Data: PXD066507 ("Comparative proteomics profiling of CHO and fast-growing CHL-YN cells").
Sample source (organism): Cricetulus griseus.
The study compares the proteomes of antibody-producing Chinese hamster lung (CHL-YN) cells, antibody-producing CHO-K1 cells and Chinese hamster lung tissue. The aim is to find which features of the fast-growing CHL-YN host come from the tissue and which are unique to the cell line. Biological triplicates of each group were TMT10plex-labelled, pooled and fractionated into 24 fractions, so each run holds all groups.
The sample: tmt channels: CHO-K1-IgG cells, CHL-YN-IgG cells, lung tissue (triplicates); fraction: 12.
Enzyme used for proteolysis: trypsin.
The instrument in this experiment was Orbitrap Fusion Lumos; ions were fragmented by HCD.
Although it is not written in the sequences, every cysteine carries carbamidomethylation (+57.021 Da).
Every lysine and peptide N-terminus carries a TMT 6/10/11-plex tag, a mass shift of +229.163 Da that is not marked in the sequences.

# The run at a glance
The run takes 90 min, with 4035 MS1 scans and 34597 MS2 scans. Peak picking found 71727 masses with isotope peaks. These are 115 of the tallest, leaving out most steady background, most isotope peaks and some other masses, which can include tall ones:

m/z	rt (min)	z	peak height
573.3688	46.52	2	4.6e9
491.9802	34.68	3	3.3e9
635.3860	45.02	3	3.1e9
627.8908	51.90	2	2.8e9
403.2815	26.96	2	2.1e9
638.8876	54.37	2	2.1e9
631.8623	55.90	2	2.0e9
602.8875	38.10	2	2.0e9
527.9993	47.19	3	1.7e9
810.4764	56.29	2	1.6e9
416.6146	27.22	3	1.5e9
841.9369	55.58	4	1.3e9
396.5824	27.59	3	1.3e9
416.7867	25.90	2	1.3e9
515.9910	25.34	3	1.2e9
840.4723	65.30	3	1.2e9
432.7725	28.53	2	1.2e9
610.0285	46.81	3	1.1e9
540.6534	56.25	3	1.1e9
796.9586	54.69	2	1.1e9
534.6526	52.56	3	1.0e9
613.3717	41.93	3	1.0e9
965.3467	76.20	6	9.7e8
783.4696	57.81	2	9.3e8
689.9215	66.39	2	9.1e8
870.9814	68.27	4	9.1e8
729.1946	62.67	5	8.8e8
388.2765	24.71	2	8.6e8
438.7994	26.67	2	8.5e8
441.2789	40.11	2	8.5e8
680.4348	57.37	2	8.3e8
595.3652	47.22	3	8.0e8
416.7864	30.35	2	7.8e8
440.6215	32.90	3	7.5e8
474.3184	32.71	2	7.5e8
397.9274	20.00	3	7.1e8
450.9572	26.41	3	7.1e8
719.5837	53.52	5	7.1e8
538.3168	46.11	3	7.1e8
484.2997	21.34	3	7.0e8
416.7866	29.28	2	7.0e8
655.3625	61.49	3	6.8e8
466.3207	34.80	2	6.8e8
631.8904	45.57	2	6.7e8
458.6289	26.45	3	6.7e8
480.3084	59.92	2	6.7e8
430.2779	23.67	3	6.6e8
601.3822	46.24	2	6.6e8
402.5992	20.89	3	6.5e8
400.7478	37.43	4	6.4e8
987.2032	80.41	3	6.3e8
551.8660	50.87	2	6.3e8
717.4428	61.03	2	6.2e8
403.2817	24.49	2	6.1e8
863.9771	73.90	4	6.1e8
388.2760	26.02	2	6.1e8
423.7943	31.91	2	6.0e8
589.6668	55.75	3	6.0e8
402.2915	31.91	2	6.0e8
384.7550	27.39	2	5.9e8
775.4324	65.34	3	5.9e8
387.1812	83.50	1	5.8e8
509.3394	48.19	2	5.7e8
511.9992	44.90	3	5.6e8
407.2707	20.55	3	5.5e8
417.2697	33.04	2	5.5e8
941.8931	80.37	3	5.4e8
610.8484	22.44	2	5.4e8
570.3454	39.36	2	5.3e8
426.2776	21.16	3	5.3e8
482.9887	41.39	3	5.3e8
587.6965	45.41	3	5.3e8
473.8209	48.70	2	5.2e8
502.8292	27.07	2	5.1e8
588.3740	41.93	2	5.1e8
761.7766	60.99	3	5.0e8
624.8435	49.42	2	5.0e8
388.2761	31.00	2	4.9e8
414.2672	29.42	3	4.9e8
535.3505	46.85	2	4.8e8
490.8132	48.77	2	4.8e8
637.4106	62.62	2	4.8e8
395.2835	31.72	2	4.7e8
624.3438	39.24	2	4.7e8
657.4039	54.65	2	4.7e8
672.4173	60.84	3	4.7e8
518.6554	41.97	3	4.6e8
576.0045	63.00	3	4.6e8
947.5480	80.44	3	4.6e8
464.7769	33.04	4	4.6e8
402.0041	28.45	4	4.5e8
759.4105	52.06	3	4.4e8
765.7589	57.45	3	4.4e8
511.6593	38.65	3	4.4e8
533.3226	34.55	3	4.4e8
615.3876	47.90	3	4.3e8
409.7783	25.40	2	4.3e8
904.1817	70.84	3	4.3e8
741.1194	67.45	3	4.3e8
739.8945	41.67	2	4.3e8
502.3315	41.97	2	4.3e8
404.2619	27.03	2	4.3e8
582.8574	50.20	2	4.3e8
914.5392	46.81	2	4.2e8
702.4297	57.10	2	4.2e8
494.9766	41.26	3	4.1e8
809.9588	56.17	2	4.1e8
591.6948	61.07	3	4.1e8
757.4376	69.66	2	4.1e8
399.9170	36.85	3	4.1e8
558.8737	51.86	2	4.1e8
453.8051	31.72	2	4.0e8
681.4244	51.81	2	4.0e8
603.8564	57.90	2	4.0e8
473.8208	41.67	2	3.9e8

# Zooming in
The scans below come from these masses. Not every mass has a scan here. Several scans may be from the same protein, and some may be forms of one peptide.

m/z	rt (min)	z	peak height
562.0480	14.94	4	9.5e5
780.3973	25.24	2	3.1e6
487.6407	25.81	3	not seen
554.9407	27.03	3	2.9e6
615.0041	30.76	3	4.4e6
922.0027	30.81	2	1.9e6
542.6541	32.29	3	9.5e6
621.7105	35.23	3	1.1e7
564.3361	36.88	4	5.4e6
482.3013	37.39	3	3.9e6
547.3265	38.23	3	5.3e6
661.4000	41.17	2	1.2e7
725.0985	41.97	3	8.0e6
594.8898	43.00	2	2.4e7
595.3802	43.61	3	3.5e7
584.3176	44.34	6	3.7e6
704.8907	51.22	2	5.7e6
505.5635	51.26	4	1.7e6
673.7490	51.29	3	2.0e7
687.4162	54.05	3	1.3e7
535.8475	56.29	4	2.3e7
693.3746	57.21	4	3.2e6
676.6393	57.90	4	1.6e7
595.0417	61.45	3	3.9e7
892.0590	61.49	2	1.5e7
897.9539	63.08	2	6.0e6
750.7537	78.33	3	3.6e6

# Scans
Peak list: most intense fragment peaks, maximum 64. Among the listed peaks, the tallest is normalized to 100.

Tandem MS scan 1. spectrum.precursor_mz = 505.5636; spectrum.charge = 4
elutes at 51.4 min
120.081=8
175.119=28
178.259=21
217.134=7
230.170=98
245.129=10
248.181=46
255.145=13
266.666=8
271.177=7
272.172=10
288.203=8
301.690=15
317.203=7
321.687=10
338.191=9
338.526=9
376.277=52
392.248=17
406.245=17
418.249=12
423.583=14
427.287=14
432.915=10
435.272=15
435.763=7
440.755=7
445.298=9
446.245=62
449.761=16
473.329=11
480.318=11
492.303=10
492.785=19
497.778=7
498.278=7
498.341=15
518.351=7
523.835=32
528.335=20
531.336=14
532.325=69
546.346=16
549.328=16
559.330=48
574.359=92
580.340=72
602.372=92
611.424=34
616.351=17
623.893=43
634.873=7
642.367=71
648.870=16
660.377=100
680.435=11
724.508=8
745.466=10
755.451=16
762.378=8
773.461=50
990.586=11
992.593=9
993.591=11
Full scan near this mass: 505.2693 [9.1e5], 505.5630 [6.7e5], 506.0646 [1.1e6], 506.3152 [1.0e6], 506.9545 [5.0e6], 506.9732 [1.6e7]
Assignments: 376.28 y1, 602.37 y3, 301.69 y3²⁺, 480.32 y4²⁺, 523.84 y5²⁺, 574.36 y6²⁺, 623.89 y7²⁺, 680.44 y8²⁺, 317.20 b1, 446.25 b2, 559.33 b3, 660.38 b4, 773.46 b5, 642.37 b4-H2O, 755.45 b5-H2O, 418.25 a2, 531.34 a3, 745.47 a5, 427.29 internal SK-H2O, 445.30 internal SK, 528.34 internal TSK-H2O, 546.35 internal TSK, 230.17 intact tag
Possible peptides:
1) SEITLVTSKPEK | 99%
Protein: Coatomer subunit gamma (Copg2, A0A9J7F3U9)

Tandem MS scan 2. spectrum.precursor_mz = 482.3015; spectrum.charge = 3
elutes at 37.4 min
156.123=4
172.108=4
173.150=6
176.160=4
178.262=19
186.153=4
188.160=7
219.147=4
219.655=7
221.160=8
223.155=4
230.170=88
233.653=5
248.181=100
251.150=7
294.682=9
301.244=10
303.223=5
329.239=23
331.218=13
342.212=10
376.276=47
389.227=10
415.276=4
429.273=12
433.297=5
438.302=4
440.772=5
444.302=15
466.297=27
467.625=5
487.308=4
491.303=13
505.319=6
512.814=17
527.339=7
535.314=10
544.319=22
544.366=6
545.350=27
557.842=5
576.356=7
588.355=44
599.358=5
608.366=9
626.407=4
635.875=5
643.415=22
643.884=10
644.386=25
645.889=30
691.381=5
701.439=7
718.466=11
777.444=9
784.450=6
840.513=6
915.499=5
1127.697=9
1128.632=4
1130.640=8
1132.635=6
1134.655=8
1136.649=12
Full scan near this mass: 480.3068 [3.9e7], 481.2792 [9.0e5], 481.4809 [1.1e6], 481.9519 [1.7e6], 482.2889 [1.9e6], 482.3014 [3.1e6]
Assignments: 376.28 y1, 491.30 y2, 588.36 y3, 294.68 y3²⁺, 557.84 y8²⁺, 331.22 b1, 444.30 b2, 545.35 b3, 701.44 b5, 429.27 b6²⁺, 535.31 b8²⁺, 784.45 y5-NH3, 527.34 b3-H2O, 626.41 b4-H2O, 840.51 b6-NH3, 303.22 a1, 230.17 intact tag
Possible peptides:
1) TITVGRPDK | 99%
Protein: LOW QUALITY PROTEIN: splicing factor, arginine/serine-rich 19 isoform X2 (Scaf1, A0A9J7JUE0)

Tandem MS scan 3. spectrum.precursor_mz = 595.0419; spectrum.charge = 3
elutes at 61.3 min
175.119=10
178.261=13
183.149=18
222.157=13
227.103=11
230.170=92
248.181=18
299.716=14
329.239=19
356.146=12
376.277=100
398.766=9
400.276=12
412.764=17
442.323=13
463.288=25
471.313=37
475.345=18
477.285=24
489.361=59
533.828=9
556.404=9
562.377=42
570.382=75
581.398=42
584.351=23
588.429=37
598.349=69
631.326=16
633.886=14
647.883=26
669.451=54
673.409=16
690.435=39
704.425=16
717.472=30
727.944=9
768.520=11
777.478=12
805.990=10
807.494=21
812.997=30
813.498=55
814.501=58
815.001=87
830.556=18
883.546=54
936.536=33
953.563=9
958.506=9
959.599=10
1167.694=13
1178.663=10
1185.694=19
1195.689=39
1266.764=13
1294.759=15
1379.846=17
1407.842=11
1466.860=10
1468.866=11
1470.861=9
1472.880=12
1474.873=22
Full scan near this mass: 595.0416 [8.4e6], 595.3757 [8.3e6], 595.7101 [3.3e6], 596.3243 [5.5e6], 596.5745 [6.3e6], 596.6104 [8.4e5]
Assignments: 376.28 y1, 489.36 y2, 588.43 y3, 717.47 y4, 830.56 y5, 959.60 y6, 1185.69 y8, 727.94 y10²⁺, 329.24 b1, 442.32 b2, 299.72 b3²⁺, 412.76 b5²⁺, 953.56 b6, 477.29 b6²⁺, 533.83 b7²⁺, 1195.69 b8, 598.35 b8²⁺, 1294.76 b9, 647.88 b9²⁺, 1407.84 b10, 704.43 b10²⁺, 1167.69 y8-H2O, 584.35 y8-H2O²⁺, 581.40 b3-NH3, 807.49 b5-NH3, 936.54 b6-NH3, 1178.66 b8-NH3, 1266.76 a9, 1379.85 a10, 227.10 internal PE, 356.15 internal PEE, 230.17 intact tag
Possible peptides:
1) VLRPEELEVLK | 99%
Protein: Bifunctional methylenetetrahydrofolate dehydrogenase/cyclohydrolase, mitochondrial (Mthfd2, G3I4A7)

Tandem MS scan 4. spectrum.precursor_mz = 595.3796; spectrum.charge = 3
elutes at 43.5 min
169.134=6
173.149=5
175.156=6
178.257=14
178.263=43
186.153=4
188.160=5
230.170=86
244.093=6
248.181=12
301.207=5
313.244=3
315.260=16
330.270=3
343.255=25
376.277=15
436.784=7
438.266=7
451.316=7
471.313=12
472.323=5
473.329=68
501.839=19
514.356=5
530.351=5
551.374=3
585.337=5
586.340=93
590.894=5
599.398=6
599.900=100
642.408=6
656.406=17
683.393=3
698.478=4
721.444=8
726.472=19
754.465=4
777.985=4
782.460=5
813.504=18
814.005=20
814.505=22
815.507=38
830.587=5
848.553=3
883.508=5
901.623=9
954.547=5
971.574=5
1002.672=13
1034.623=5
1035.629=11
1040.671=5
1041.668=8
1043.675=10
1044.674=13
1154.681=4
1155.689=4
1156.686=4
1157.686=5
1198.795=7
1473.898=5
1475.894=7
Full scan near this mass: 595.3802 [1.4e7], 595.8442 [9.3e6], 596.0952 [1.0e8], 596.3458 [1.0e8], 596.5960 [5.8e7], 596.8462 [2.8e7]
Assignments: 376.28 y1, 473.33 y2, 830.59 y3, 901.62 y4, 451.32 y4²⁺, 1002.67 y5, 501.84 y5²⁺, 551.37 y6²⁺, 1198.80 y7, 599.90 y7²⁺, 721.44 y9²⁺, 343.26 b1, 471.31 b2, 586.34 b3, 683.39 b4, 782.46 b5, 883.51 b6, 954.55 b7, 656.41 b8²⁺, 590.89 y7-H2O²⁺, 315.26 a1, 754.47 a5, 244.09 internal QD, 530.35 internal TAK, 726.47 internal PVTAK, 230.17 intact tag
Possible peptides:
1) IQDPVTAKPK | 99%
Protein: Bifunctional methylenetetrahydrofolate dehydrogenase/cyclohydrolase, mitochondrial (Mthfd2, G3I4A7)

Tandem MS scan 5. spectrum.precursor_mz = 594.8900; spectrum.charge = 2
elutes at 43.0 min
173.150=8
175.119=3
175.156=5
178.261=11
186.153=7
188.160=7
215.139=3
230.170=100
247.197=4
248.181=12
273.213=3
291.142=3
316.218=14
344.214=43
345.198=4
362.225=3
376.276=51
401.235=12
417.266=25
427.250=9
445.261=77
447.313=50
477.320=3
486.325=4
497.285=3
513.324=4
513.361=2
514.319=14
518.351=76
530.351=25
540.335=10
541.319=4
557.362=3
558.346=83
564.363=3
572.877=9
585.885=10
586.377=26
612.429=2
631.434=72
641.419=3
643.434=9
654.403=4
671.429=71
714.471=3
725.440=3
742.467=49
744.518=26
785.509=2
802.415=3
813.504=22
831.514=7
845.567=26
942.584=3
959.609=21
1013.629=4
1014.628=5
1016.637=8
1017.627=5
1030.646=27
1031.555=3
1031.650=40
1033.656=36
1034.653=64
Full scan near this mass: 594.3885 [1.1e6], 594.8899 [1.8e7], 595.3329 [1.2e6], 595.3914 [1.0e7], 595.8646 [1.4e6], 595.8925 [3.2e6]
Assignments: 376.28 y1, 447.31 y2, 518.35 y3, 631.43 y4, 316.22 y4²⁺, 744.52 y5, 845.57 y6, 344.21 b1, 445.26 b2, 558.35 b3, 671.43 b4, 742.47 b5, 813.50 b6, 427.25 b2-H2O, 540.34 b3-H2O, 541.32 b3-NH3, 654.40 b4-NH3, 725.44 b5-NH3, 417.27 a2, 530.35 a3, 643.43 a4, 714.47 a5, 785.51 a6, 585.89 precursor-H2O²⁺, 586.38 precursor-NH3²⁺, 215.14 internal TI, 230.17 intact tag
Possible peptides:
1) NTIIAAK | 98%
Protein: Bifunctional methylenetetrahydrofolate dehydrogenase/cyclohydrolase, mitochondrial (Mthfd2, G3I4A7)

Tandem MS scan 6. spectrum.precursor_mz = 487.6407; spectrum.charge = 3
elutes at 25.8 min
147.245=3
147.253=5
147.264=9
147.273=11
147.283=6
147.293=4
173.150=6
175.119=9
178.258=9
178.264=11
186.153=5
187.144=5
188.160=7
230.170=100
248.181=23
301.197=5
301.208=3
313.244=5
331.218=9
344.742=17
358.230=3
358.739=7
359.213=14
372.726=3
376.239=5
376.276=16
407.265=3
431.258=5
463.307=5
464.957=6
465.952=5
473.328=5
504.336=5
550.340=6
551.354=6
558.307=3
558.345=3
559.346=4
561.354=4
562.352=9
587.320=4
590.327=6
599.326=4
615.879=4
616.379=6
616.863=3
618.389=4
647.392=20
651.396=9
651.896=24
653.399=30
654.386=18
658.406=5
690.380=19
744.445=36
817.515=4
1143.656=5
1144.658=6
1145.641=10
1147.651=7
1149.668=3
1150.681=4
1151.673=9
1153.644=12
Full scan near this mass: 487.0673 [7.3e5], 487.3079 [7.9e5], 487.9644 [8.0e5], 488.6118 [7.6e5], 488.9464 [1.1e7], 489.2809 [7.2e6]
Assignments: 376.28 y1, 463.31 y2, 550.34 y3, 647.39 y4, 744.45 y5, 372.73 y5²⁺, 551.35 y6²⁺, 359.21 b1, 358.74 b2²⁺, 407.27 b3²⁺, 331.22 a1, 230.17 intact tag
Possible peptides:
1) EKPPSSK isolated at M+1 | 99%
Protein: RING-type E3 ubiquitin transferase (Znf598, A0A8C2MQG2)

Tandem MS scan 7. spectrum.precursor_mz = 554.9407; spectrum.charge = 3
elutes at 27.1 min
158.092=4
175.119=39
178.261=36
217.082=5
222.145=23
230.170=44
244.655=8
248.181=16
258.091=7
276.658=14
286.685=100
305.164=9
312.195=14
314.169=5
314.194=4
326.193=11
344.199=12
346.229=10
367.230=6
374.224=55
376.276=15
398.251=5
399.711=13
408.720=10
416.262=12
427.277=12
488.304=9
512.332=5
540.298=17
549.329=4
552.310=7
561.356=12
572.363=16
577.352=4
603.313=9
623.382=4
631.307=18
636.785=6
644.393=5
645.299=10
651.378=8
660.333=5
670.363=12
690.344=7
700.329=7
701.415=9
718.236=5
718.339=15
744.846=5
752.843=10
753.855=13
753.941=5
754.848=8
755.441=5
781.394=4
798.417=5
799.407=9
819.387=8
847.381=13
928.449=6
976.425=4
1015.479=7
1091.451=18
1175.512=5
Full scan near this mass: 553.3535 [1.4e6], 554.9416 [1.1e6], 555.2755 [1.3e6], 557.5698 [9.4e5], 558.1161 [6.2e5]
Assignments: 175.12 y1, 572.36 y5, 286.69 y5²⁺, 344.20 y6²⁺, 408.72 y7²⁺, 645.30 y11²⁺, 374.22 b2, 631.31 b4, 718.34 b5, 847.38 b6, 976.43 b7, 1091.45 b8, 744.85 b12²⁺, 158.09 y1-NH3, 314.19 y2-NH3, 427.28 y3-NH3, 670.36 y6-NH3, 798.42 y7-H2O, 799.41 y7-NH3, 399.71 y7-H2O²⁺, 928.45 y8-NH3, 1015.48 y9-NH3, 1175.51 y10-NH3, 636.79 y11-NH3²⁺, 700.33 b5-H2O, 346.23 a2, 603.31 a4, 690.34 a5, 819.39 a6, 217.08 internal SE, 258.09 internal PC, 398.25 internal GALR, 718.24 internal PCSEED, 230.17 intact tag
Possible peptides:
1) GSPCSEEDGALRR | 99%
Protein: Fanconi anemia group I protein isoform X1 (Fanci, A0A8C2MN62)

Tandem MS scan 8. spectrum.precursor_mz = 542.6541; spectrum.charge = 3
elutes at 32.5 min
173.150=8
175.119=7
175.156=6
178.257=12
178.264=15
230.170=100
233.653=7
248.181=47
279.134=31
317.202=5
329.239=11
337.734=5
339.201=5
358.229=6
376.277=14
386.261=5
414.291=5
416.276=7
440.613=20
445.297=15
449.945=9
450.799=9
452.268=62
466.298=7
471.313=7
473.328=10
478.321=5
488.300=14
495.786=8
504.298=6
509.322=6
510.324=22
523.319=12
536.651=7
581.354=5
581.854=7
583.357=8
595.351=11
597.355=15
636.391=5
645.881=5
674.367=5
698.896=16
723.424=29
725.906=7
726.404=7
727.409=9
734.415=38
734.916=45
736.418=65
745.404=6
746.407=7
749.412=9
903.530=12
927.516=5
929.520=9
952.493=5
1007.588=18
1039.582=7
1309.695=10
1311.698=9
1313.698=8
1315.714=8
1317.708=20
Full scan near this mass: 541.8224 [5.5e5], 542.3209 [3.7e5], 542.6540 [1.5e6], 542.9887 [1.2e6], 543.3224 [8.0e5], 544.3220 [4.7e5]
Assignments: 279.13 y2, 636.39 y3, 723.42 y4, 952.49 y6, 317.20 b1, 337.73 b2²⁺, 903.53 b4, 452.27 b4²⁺, 495.79 b5²⁺, 536.65 precursor-H2O³⁺, 230.17 intact tag
Possible peptides:
1) SKNDSKPY | 99%
Protein: CUG-BP-and ETR-3-like factor 1 (Celf1, G3GYL0)

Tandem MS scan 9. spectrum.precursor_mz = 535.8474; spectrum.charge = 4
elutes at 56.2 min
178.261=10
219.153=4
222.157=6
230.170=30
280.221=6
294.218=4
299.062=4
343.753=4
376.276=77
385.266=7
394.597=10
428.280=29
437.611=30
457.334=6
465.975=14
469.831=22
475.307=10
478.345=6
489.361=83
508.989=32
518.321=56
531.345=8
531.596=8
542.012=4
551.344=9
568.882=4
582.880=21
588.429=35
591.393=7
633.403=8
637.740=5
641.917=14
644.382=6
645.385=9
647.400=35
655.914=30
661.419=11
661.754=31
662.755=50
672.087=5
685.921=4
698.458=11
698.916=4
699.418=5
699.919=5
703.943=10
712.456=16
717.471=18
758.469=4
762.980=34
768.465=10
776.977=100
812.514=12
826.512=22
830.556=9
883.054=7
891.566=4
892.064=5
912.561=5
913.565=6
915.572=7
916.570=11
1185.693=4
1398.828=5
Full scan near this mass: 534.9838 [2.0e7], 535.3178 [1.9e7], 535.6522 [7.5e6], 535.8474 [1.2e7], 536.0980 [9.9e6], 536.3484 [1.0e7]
Compared with scan 3, this peptide measures about 357.26 Da heavier. Recurring here: that scan's y1, y2, y3, y4, y5 and y8. Moved by the same mass, divided by the ion's charge: that scan's b3²⁺ to 478.35 (b4²⁺ here), b5²⁺ to 591.39 (b6²⁺ here), b6²⁺ to 655.91 (b7²⁺ here), b7²⁺ to 712.46 (b8²⁺ here), b8²⁺ to 776.98 (b9²⁺ here).
Assignments: 376.28 y1, 489.36 y2, 588.43 y3, 717.47 y4, 830.56 y5, 1185.69 y8, 294.22 b1²⁺, 343.75 b2²⁺, 478.35 b4²⁺, 591.39 b6²⁺, 394.60 b6³⁺, 655.91 b7²⁺, 437.61 b7³⁺, 712.46 b8²⁺, 475.31 b8³⁺, 776.98 b9²⁺, 518.32 b9³⁺, 826.51 b10²⁺, 551.34 b10³⁺, 883.05 b11²⁺, 469.83 b4-NH3²⁺, 582.88 b6-NH3²⁺, 647.40 b7-NH3²⁺, 703.94 b8-NH3²⁺, 768.47 b9-NH3²⁺, 531.35 precursor-H2O⁴⁺, 531.60 precursor-NH3⁴⁺, 230.17 intact tag
Possible peptides:
1) KVLRPEELEVLK | 99%
Protein: Bifunctional methylenetetrahydrofolate dehydrogenase/cyclohydrolase, mitochondrial (Mthfd2, G3I4A7)

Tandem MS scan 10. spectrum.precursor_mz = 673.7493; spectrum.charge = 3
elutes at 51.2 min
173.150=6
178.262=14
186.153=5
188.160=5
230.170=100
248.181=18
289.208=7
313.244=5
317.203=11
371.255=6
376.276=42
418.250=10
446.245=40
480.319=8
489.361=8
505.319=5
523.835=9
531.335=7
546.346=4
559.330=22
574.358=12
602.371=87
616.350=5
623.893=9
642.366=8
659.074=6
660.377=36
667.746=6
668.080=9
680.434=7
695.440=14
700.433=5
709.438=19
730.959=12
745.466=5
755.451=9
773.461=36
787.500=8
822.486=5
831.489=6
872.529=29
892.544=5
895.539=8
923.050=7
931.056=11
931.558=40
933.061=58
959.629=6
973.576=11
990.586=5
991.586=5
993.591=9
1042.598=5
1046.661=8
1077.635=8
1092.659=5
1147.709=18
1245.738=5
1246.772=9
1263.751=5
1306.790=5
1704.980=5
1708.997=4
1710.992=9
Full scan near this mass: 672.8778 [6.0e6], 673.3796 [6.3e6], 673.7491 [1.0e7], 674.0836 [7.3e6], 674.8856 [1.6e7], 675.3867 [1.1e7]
Same neutral mass as scan 1, at another charge and at about the same time. The peaks in common include that scan's b5, y1, y3, y4²⁺, y5²⁺, y6²⁺, y7²⁺ and y8²⁺.
Assignments: 376.28 y1, 505.32 y2, 602.37 y3, 959.63 y4, 480.32 y4²⁺, 1046.66 y5, 523.84 y5²⁺, 1147.71 y6, 574.36 y6²⁺, 1246.77 y7, 623.89 y7²⁺, 680.43 y8²⁺, 730.96 y9²⁺, 787.50 y10²⁺, 317.20 b1, 446.25 b2, 559.33 b3, 660.38 b4, 773.46 b5, 872.53 b6, 973.58 b7, 709.44 b9²⁺, 822.49 b11²⁺, 642.37 b4-H2O, 755.45 b5-H2O, 1042.60 b8-H2O, 700.43 b9-H2O²⁺, 289.21 a1, 418.25 a2, 531.34 a3, 745.47 a5, 667.75 precursor-H2O³⁺, 668.08 precursor-NH3³⁺, 546.35 internal TSK, 230.17 intact tag
Possible peptides:
1) SEITLVTSKPEK | 99%
Protein: Coatomer subunit gamma (Copg2, A0A9J7F3U9)

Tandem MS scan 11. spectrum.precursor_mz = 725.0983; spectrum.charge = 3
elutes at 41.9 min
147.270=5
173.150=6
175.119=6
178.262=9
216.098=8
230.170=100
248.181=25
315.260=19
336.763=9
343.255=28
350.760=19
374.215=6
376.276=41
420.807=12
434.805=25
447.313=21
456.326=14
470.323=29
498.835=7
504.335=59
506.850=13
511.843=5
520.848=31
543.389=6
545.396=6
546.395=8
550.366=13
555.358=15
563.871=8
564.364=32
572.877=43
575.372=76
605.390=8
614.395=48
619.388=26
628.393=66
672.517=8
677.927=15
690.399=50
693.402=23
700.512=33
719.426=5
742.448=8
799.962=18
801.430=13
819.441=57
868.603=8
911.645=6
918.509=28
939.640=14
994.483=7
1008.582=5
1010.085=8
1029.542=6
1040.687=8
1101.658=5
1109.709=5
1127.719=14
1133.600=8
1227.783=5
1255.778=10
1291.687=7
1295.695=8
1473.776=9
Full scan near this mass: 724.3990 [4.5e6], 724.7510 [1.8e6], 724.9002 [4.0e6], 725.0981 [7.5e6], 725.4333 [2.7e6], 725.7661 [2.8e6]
Assignments: 376.28 y1, 447.31 y2, 504.34 y3, 575.37 y4, 690.40 y5, 819.44 y6, 918.51 y7, 1133.60 y9, 1473.78 y13, 343.26 b1, 700.51 b2, 350.76 b2²⁺, 868.60 b4, 434.81 b4²⁺, 939.64 b5, 470.32 b5²⁺, 1040.69 b6, 520.85 b6²⁺, 1127.72 b7, 564.36 b7²⁺, 1255.78 b8, 628.39 b8²⁺, 677.93 b9²⁺, 742.45 b10²⁺, 799.96 b11²⁺, 801.43 y6-H2O, 1029.54 y8-NH3, 511.84 b6-H2O²⁺, 1109.71 b7-H2O, 555.36 b7-H2O²⁺, 619.39 b8-H2O²⁺, 315.26 a1, 672.52 a2, 911.65 a5, 1227.78 a8, 719.43 precursor-NH3³⁺, 216.10 internal SQ, 230.17 intact tag
Possible peptides:
1) IKPAATSQVEDAGAK | 99%
Protein: Zinc finger protein 512 (Znf512, A0A9J7GC14)

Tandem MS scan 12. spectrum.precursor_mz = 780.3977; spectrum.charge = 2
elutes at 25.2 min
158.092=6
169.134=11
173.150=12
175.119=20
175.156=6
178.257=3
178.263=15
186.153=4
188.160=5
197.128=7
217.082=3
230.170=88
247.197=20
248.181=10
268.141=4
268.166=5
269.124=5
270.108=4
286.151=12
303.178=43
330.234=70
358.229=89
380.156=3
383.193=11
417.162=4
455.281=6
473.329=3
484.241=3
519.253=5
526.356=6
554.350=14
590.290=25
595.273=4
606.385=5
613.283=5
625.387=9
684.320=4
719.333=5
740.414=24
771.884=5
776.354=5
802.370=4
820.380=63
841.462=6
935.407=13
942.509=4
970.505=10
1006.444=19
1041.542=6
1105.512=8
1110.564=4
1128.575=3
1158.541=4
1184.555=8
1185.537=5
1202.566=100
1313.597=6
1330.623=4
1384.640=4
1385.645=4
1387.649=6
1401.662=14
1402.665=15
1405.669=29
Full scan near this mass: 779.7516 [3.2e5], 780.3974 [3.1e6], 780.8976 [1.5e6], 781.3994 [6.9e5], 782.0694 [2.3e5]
Assignments: 175.12 y1, 303.18 y2, 519.25 y4, 590.29 y5, 719.33 y6, 820.38 y7, 935.41 y8, 1006.44 y9, 1105.51 y10, 1202.57 y11, 358.23 b1, 455.28 b2, 554.35 b3, 625.39 b4, 740.41 b5, 841.46 b6, 970.51 b7, 1041.54 b8, 1128.58 b9, 158.09 y1-NH3, 286.15 y2-NH3, 802.37 y7-H2O, 1184.56 y11-H2O, 1185.54 y11-NH3, 1110.56 b9-H2O, 330.23 a1, 526.36 a3, 942.51 a7, 771.88 precursor-NH3²⁺, 169.13 internal PV-CO, 197.13 internal PV, 217.08 internal DT, 268.17 internal PVA, 383.19 internal PVAD, 417.16 internal ADTE, 484.24 internal PVADT, 613.28 internal PVADTE, 230.17 intact tag
Possible peptides:
1) QPVADTEASEQR | 99%
Protein: Nucleoporin NUP188 (LOC100753702, A0A8C2MUP0)

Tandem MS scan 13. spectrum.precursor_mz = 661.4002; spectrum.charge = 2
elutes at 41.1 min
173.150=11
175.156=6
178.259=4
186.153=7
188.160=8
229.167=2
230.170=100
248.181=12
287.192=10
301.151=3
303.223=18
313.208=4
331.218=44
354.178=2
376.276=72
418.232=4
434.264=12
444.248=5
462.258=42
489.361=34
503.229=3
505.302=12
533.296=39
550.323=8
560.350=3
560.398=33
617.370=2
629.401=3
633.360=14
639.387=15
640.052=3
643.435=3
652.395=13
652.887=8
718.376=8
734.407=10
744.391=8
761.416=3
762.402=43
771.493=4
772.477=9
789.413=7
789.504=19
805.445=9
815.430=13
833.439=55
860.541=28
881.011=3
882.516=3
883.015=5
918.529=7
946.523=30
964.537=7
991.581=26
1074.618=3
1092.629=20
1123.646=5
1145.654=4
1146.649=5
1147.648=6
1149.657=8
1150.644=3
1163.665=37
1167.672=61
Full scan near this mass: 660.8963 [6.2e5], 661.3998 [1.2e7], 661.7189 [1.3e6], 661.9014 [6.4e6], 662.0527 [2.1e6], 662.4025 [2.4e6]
Assignments: 376.28 y1, 489.36 y2, 560.40 y3, 789.50 y5, 860.54 y6, 991.58 y7, 331.22 b1, 462.26 b2, 533.30 b3, 762.40 b5, 833.44 b6, 946.52 b7, 643.44 y4-H2O, 771.49 y5-H2O, 772.48 y5-NH3, 444.25 b2-H2O, 744.39 b5-H2O, 815.43 b6-H2O, 303.22 a1, 434.26 a2, 505.30 a3, 734.41 a5, 805.45 a6, 918.53 a7, 652.40 precursor-H2O²⁺, 652.89 precursor-NH3²⁺, 301.15 internal AQT, 230.17 intact tag
Possible peptides:
1) TMAQTAIK | 99%
Protein: CUG-BP-and ETR-3-like factor 1 (Celf1, G3GYL0)

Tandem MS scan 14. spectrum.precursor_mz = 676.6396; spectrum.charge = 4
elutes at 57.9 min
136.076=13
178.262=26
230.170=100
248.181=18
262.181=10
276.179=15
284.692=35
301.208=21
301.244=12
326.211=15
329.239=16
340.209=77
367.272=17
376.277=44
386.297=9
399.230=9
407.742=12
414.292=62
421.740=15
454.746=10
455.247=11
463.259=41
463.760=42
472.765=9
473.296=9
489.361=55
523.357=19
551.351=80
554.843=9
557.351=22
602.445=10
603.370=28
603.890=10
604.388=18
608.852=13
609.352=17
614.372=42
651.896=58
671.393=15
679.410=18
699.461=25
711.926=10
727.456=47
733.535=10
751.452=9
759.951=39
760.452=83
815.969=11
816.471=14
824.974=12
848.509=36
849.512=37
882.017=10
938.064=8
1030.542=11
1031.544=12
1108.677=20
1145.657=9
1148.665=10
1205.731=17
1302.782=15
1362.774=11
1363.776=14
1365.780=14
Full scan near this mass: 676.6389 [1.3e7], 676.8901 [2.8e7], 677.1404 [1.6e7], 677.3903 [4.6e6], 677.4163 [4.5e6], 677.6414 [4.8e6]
Assignments: 376.28 y1, 489.36 y2, 604.39 y3, 751.45 y4, 848.51 y5, 759.95 y9²⁺, 301.21 b1, 414.29 b2, 551.35 b3, 276.18 b3²⁺, 679.41 b4, 340.21 b4²⁺, 421.74 b5²⁺, 463.26 b6-H2O²⁺, 386.30 a2, 523.36 a3, 671.39 internal PSEK, 136.08 imm Y, 230.17 intact tag, 463.76 b6-H2O²⁺ M+1, 849.51 y5 M+1
Possible peptides:
1) ALHQYTLEPSEKPFDLK | 99%
Protein: Coatomer subunit gamma (Copg2, A0A9J7F3U9)

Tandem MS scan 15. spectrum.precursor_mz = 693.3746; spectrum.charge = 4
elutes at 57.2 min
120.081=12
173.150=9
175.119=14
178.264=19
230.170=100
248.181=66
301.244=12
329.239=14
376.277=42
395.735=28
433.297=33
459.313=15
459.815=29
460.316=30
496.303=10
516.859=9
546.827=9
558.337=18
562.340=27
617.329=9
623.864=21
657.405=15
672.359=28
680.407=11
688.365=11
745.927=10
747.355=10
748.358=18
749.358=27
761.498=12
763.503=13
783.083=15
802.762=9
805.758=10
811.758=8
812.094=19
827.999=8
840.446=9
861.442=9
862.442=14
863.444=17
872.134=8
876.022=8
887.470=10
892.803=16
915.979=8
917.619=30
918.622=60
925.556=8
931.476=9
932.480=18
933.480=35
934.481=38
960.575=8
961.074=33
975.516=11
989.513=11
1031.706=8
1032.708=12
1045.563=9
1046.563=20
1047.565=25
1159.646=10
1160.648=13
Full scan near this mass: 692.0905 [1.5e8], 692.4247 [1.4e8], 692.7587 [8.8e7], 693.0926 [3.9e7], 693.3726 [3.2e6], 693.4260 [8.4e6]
Assignments: 175.12 y1, 558.34 y5, 657.41 y6, 617.33 b3, 688.37 b4, 120.08 imm F, 230.17 intact tag
Possible peptides:
1) ICNAVSPDKDVDGFHVINVGR | 50%
2) other | 50%
Protein: Bifunctional methylenetetrahydrofolate dehydrogenase/cyclohydrolase, mitochondrial (Mthfd2, G3I4A7), if the peptide is right

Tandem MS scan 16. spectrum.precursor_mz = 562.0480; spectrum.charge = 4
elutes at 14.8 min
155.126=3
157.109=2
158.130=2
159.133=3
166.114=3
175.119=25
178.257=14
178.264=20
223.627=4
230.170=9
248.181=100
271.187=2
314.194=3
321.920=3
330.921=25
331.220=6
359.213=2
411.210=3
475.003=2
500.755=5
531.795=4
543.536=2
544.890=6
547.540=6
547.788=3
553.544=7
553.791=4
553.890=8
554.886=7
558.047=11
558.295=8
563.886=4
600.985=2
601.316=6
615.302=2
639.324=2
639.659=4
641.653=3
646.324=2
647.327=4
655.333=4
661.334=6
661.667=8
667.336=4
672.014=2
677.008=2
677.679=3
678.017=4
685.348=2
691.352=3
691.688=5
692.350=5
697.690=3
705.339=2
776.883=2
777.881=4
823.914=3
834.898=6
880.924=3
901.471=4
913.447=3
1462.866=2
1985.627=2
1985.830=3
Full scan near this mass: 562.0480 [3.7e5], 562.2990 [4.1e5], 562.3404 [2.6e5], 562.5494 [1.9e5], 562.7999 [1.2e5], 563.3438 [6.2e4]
Assignments: -
Possible peptides: unassigned

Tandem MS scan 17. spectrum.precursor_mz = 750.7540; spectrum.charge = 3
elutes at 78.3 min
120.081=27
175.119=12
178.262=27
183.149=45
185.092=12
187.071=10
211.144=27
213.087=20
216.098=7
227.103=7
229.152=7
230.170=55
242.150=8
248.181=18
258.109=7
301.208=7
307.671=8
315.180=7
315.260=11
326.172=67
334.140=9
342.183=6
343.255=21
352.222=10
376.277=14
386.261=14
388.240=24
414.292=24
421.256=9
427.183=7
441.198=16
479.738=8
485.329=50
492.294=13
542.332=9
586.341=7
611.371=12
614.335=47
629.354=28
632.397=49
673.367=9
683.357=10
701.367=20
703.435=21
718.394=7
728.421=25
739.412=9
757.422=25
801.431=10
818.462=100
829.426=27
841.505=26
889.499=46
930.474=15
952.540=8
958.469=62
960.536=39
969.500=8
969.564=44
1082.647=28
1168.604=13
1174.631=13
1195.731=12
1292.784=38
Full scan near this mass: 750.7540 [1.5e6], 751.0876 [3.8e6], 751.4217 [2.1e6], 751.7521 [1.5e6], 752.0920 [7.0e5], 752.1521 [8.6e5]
Assignments: 175.12 y1, 421.26 y3, 492.29 y4, 629.35 y5, 315.18 y5²⁺, 728.42 y6, 841.51 y7, 969.56 y8, 1082.65 y9, 1195.73 y10, 1292.78 y11, 301.21 b1, 388.24 b2, 614.34 b4, 701.37 b5, 829.43 b6, 958.47 b7, 1168.60 b9, 952.54 y8-NH3, 683.36 b5-H2O, 586.34 a4, 801.43 a6, 930.47 a7, 120.08 imm F, 230.17 intact tag
Possible peptides:
1) ASPESQEPLIQLVHAFVR | 99%
Protein: Nucleoporin NUP188 (LOC100753702, A0A8C2MUP0)

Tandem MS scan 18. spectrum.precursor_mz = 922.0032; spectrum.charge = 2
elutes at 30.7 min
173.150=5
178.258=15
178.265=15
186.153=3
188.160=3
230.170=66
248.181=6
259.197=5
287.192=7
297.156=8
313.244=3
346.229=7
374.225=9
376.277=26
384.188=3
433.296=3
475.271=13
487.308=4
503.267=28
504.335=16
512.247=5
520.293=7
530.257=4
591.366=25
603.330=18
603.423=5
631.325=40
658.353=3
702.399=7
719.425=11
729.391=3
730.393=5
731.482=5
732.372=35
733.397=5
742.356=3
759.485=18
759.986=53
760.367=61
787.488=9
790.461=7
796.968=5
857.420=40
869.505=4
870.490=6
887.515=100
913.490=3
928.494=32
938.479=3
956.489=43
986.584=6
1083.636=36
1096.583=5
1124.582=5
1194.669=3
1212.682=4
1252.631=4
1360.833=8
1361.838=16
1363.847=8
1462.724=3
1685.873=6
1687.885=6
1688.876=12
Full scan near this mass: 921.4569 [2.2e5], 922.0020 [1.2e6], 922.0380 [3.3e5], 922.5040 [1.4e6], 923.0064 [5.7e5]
Assignments: 376.28 y1, 504.34 y2, 591.37 y3, 719.43 y4, 790.46 y5, 887.52 y6, 986.58 y7, 1083.64 y8, 1212.68 y9, 287.19 b1, 374.23 b2, 503.27 b3, 631.33 b4, 760.37 b5, 857.42 b6, 956.49 b7, 1124.58 b9, 1252.63 b10, 487.31 y2-NH3, 702.40 y4-NH3, 869.51 y6-H2O, 870.49 y6-NH3, 1194.67 y9-H2O, 742.36 b5-H2O, 938.48 b7-H2O, 259.20 a1, 346.23 a2, 475.27 a3, 603.33 a4, 732.37 a5, 928.49 a7, 1096.58 a9, 913.49 precursor-NH3²⁺, 297.16 internal PAQ, 384.19 internal PAQS, 512.25 internal PAQSQ, 230.17 intact tag
Possible peptides:
1) GSEQEPVPAQSQK | 99%
Protein: Zinc finger protein 512 (Znf512, A0A9J7GC14)

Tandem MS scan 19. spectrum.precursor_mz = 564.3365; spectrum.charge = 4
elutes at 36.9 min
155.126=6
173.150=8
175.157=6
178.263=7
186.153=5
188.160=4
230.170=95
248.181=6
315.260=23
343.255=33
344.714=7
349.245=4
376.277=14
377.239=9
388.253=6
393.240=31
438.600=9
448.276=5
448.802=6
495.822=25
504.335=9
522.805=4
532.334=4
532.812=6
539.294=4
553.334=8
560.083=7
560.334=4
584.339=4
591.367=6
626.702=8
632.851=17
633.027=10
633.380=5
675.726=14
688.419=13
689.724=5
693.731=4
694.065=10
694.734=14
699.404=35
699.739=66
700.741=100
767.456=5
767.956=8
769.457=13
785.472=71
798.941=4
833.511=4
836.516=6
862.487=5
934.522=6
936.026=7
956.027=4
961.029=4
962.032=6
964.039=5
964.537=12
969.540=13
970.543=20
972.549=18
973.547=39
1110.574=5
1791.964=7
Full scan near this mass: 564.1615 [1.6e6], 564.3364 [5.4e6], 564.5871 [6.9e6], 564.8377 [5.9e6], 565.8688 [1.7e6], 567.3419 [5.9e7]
Assignments: 376.28 y1, 504.34 y2, 633.38 y3, 495.82 y4²⁺, 553.33 y5²⁺, 626.70 y10³⁺, 377.24 b1, 448.28 b2, 632.85 b7²⁺, 584.34 b9³⁺, 349.25 a1, 560.08 precursor-NH3⁴⁺, 230.17 intact tag, 560.33 precursor-NH3⁴⁺ M+1
Possible peptides:
1) FADTQKDKEQK | 90%
Protein: CUG-BP-and ETR-3-like factor 1 (Celf1, G3GYL0)

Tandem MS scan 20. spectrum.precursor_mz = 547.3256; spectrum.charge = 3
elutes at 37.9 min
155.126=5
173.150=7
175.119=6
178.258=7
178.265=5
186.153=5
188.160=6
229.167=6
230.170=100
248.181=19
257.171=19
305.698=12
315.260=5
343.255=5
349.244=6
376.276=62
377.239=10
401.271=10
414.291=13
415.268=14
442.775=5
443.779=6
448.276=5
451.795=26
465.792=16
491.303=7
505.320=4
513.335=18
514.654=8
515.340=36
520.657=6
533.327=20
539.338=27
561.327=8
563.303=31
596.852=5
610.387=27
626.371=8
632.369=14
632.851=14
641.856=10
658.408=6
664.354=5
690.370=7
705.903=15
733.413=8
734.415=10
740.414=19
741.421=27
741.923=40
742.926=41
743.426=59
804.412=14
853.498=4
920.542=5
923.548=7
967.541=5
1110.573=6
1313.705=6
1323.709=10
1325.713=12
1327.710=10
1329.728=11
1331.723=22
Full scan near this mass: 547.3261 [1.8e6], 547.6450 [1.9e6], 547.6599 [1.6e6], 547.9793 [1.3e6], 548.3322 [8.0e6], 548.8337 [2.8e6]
Compared with scan 19, this peptide measures about 614.36 Da lighter. The peaks in common include that scan's b1, b2, b7²⁺ and y1.
Assignments: 376.28 y1, 491.30 y2, 539.34 y5²⁺, 596.85 y6²⁺, 632.37 y7²⁺, 377.24 b1, 448.28 b2, 563.30 b3, 664.35 b4, 632.85 b7²⁺, 349.24 a1, 230.17 intact tag
Possible peptides:
1) FADTQKDK | 99%
Protein: CUG-BP-and ETR-3-like factor 1 (Celf1, G3GYL0)

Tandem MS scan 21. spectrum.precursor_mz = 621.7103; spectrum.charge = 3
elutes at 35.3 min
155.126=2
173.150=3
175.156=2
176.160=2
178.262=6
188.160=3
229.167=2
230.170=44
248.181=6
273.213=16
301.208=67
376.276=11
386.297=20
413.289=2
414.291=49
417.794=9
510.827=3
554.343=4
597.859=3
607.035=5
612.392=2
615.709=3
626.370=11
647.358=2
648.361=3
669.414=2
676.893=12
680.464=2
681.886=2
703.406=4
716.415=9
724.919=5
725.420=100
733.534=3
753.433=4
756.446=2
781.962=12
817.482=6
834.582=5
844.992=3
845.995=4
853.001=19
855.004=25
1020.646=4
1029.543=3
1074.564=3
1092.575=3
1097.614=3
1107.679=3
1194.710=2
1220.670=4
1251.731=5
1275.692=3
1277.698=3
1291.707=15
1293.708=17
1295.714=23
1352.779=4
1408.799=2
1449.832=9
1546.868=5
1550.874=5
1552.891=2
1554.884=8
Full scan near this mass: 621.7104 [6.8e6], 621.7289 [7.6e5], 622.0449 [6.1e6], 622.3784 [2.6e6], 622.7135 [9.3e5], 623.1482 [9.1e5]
Assignments: 376.28 y1, 733.53 y2, 834.58 y3, 417.79 y3²⁺, 1020.65 y5, 510.83 y5²⁺, 1107.68 y6, 554.34 y6²⁺, 1194.71 y7, 597.86 y7²⁺, 1251.73 y8, 626.37 y8²⁺, 1352.78 y9, 676.89 y9²⁺, 1449.83 y10, 725.42 y10²⁺, 781.96 y11²⁺, 301.21 b1, 414.29 b2, 612.39 b4, 669.41 b5, 756.45 b6, 1029.54 b9, 716.42 y10-H2O²⁺, 273.21 a1, 386.30 a2, 615.71 precursor-H2O³⁺, 230.17 intact tag
Possible peptides:
1) AIPTGSSGETKK | 99%
Protein: Replication factor C subunit 4 (H671_4g13170, A0A061I5N6)

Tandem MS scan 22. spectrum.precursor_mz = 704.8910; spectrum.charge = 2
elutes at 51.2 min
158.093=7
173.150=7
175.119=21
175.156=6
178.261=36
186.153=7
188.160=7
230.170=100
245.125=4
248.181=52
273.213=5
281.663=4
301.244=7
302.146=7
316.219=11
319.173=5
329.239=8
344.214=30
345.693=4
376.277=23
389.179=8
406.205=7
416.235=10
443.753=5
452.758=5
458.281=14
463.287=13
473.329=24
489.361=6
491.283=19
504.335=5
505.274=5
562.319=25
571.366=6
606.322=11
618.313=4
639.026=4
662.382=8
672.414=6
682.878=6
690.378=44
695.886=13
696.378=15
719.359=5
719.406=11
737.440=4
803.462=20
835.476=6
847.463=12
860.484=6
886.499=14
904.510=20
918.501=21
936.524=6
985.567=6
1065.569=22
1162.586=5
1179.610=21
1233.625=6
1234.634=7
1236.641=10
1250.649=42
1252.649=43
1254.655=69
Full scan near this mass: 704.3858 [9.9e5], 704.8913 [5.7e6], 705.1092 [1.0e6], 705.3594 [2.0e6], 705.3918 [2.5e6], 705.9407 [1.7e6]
Assignments: 175.12 y1, 319.17 y3, 406.21 y4, 505.27 y5, 606.32 y6, 719.41 y7, 847.46 y8, 918.50 y9, 1065.57 y10, 344.21 b1, 491.28 b2, 562.32 b3, 690.38 b4, 803.46 b5, 904.51 b6, 158.09 y1-NH3, 245.13 y2-NH3, 302.15 y3-NH3, 389.18 y4-NH3, 886.50 b6-H2O, 985.57 b7-H2O, 316.22 a1, 463.29 a2, 662.38 a4, 695.89 precursor-H2O²⁺, 696.38 precursor-NH3²⁺, 230.17 intact tag
Possible peptides:
1) NFAQLTVSGSR | 99%
Protein: Replication factor C subunit 4 (H671_4g13170, A0A061I5N6)
Probable second peptide in the scan: VEITYTPK/2 at m/z 704.93, with 376.28 y1, 458.28 b2, 473.33 y2, 571.37 b3, 672.41 b4, 737.44 y4, 835.48 b5, 936.52 b6

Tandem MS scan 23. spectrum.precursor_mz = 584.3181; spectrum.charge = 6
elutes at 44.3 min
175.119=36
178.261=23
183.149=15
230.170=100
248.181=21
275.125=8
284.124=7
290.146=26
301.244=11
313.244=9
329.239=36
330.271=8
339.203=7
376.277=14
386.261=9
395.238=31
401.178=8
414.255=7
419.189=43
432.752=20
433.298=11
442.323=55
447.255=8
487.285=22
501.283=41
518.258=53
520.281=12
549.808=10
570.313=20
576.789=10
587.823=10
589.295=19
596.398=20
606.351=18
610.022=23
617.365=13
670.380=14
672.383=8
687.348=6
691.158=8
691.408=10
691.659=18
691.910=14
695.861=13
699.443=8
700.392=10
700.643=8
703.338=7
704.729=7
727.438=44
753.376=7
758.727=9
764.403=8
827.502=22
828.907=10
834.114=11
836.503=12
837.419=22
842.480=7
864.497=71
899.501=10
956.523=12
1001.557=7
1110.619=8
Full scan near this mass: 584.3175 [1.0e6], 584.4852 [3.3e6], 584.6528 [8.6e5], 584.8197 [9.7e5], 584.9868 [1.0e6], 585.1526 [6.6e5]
Assignments: 175.12 y1, 290.15 y2, 419.19 y3, 518.26 y4, 589.30 y5, 703.34 y6, 587.82 y8²⁺, 695.86 y10²⁺, 753.38 y11²⁺, 837.42 y13²⁺, 834.11 y18³⁺, 329.24 b1, 442.32 b2, 596.40 b4, 727.44 b5, 864.50 b6, 432.75 b6²⁺, 1001.56 b7, 501.28 b7²⁺, 549.81 b8²⁺, 606.35 b9²⁺, 670.38 b10²⁺, 447.26 b10³⁺, 610.02 b12³⁺, 401.18 y3-H2O, 687.35 y10-NH3²⁺, 828.91 y13-NH3²⁺, 301.24 a1, 699.44 a5, 836.50 a6, 275.13 internal HH, 284.12 internal PAD, 339.20 internal PIQ, 617.37 internal QMK, 827.50 internal PIQMK, 230.17 intact tag
Possible peptides:
1) VLPGMHHPIQMKPADSEKNNAVEDR | 99%
Protein: CUG-BP-and ETR-3-like factor 1 (Celf1, G3GYL0)

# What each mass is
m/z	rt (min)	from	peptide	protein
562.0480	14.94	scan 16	not assigned	-
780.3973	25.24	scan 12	QPVADTEASEQR	Nucleoporin NUP188 (A0A8C2MUP0)
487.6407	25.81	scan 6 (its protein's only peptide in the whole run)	EKPPSSK isolated at M+1	Znf598 (rests on one peptide)
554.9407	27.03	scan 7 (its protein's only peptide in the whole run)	GSPCSEEDGALRR	Fanci (rests on one peptide)
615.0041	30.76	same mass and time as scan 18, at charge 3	GSEQEPVPAQSQK	Znf512
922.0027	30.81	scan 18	GSEQEPVPAQSQK	Znf512
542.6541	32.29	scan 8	SKNDSKPY	Celf1
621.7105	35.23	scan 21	AIPTGSSGETKK	Replication factor C subunit 4 (A0A061I5N6)
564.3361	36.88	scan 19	FADTQKDKEQK	Celf1
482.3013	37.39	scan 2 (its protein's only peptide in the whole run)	TITVGRPDK	Scaf1 (rests on one peptide)
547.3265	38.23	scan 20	FADTQKDK	Celf1
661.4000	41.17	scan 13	TMAQTAIK	Celf1
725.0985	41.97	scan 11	IKPAATSQVEDAGAK	Znf512
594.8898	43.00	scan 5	NTIIAAK	Mthfd2
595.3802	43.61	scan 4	IQDPVTAKPK	Mthfd2
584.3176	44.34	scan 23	VLPGMHHPIQMKPADSEKNNAVEDR	Celf1
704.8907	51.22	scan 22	NFAQLTVSGSR	Replication factor C subunit 4 (A0A061I5N6)
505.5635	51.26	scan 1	SEITLVTSKPEK	Copg2
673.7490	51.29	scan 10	SEITLVTSKPEK	Copg2
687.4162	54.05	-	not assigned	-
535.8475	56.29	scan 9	KVLRPEELEVLK	Mthfd2
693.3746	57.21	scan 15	ICNAVSPDKDVDGFHVINVGR (only a guess)	Mthfd2, if the peptide is right
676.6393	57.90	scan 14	ALHQYTLEPSEKPFDLK	Copg2
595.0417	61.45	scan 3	VLRPEELEVLK	Mthfd2
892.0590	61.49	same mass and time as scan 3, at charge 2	VLRPEELEVLK	Mthfd2
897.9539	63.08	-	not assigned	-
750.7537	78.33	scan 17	ASPESQEPLIQLVHAFVR	Nucleoporin NUP188 (A0A8C2MUP0)

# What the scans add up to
- Scans 1, 10 and 14: 2 peptides of Coatomer subunit gamma (Copg2, A0A9J7F3U9). These scans cover residues 598-614 and 628-639 of its 908 residues.
- Scans 3, 4, 5 and 9: 4 peptides of Bifunctional methylenetetrahydrofolate dehydrogenase/cyclohydrolase, mitochondrial (Mthfd2, G3I4A7). These scans cover residues 279-288 and 323-341 of its 350 residues. Scan 15 may belong here too.
- Scans 8, 13, 19, 20 and 23: 5 peptides of CUG-BP-and ETR-3-like factor 1 (Celf1, G3GYL0). These scans cover residues 111-135, 186-193, 212-222 and 507-514 of its 514 residues.
- Scans 11 and 18: 2 peptides of Zinc finger protein 512 (Znf512, A0A9J7GC14). These scans cover residues 83-97 and 545-557 of its 570 residues.
- Scans 12 and 17: 2 peptides of Nucleoporin NUP188 (LOC100753702, A0A8C2MUP0). These scans cover residues 1611-1622 and 1805-1822 of its 1826 residues.
- Scans 21 and 22: 2 peptides of Replication factor C subunit 4 (H671_4g13170, A0A061I5N6). These scans cover residues 77-88 and 179-189 of its 418 residues.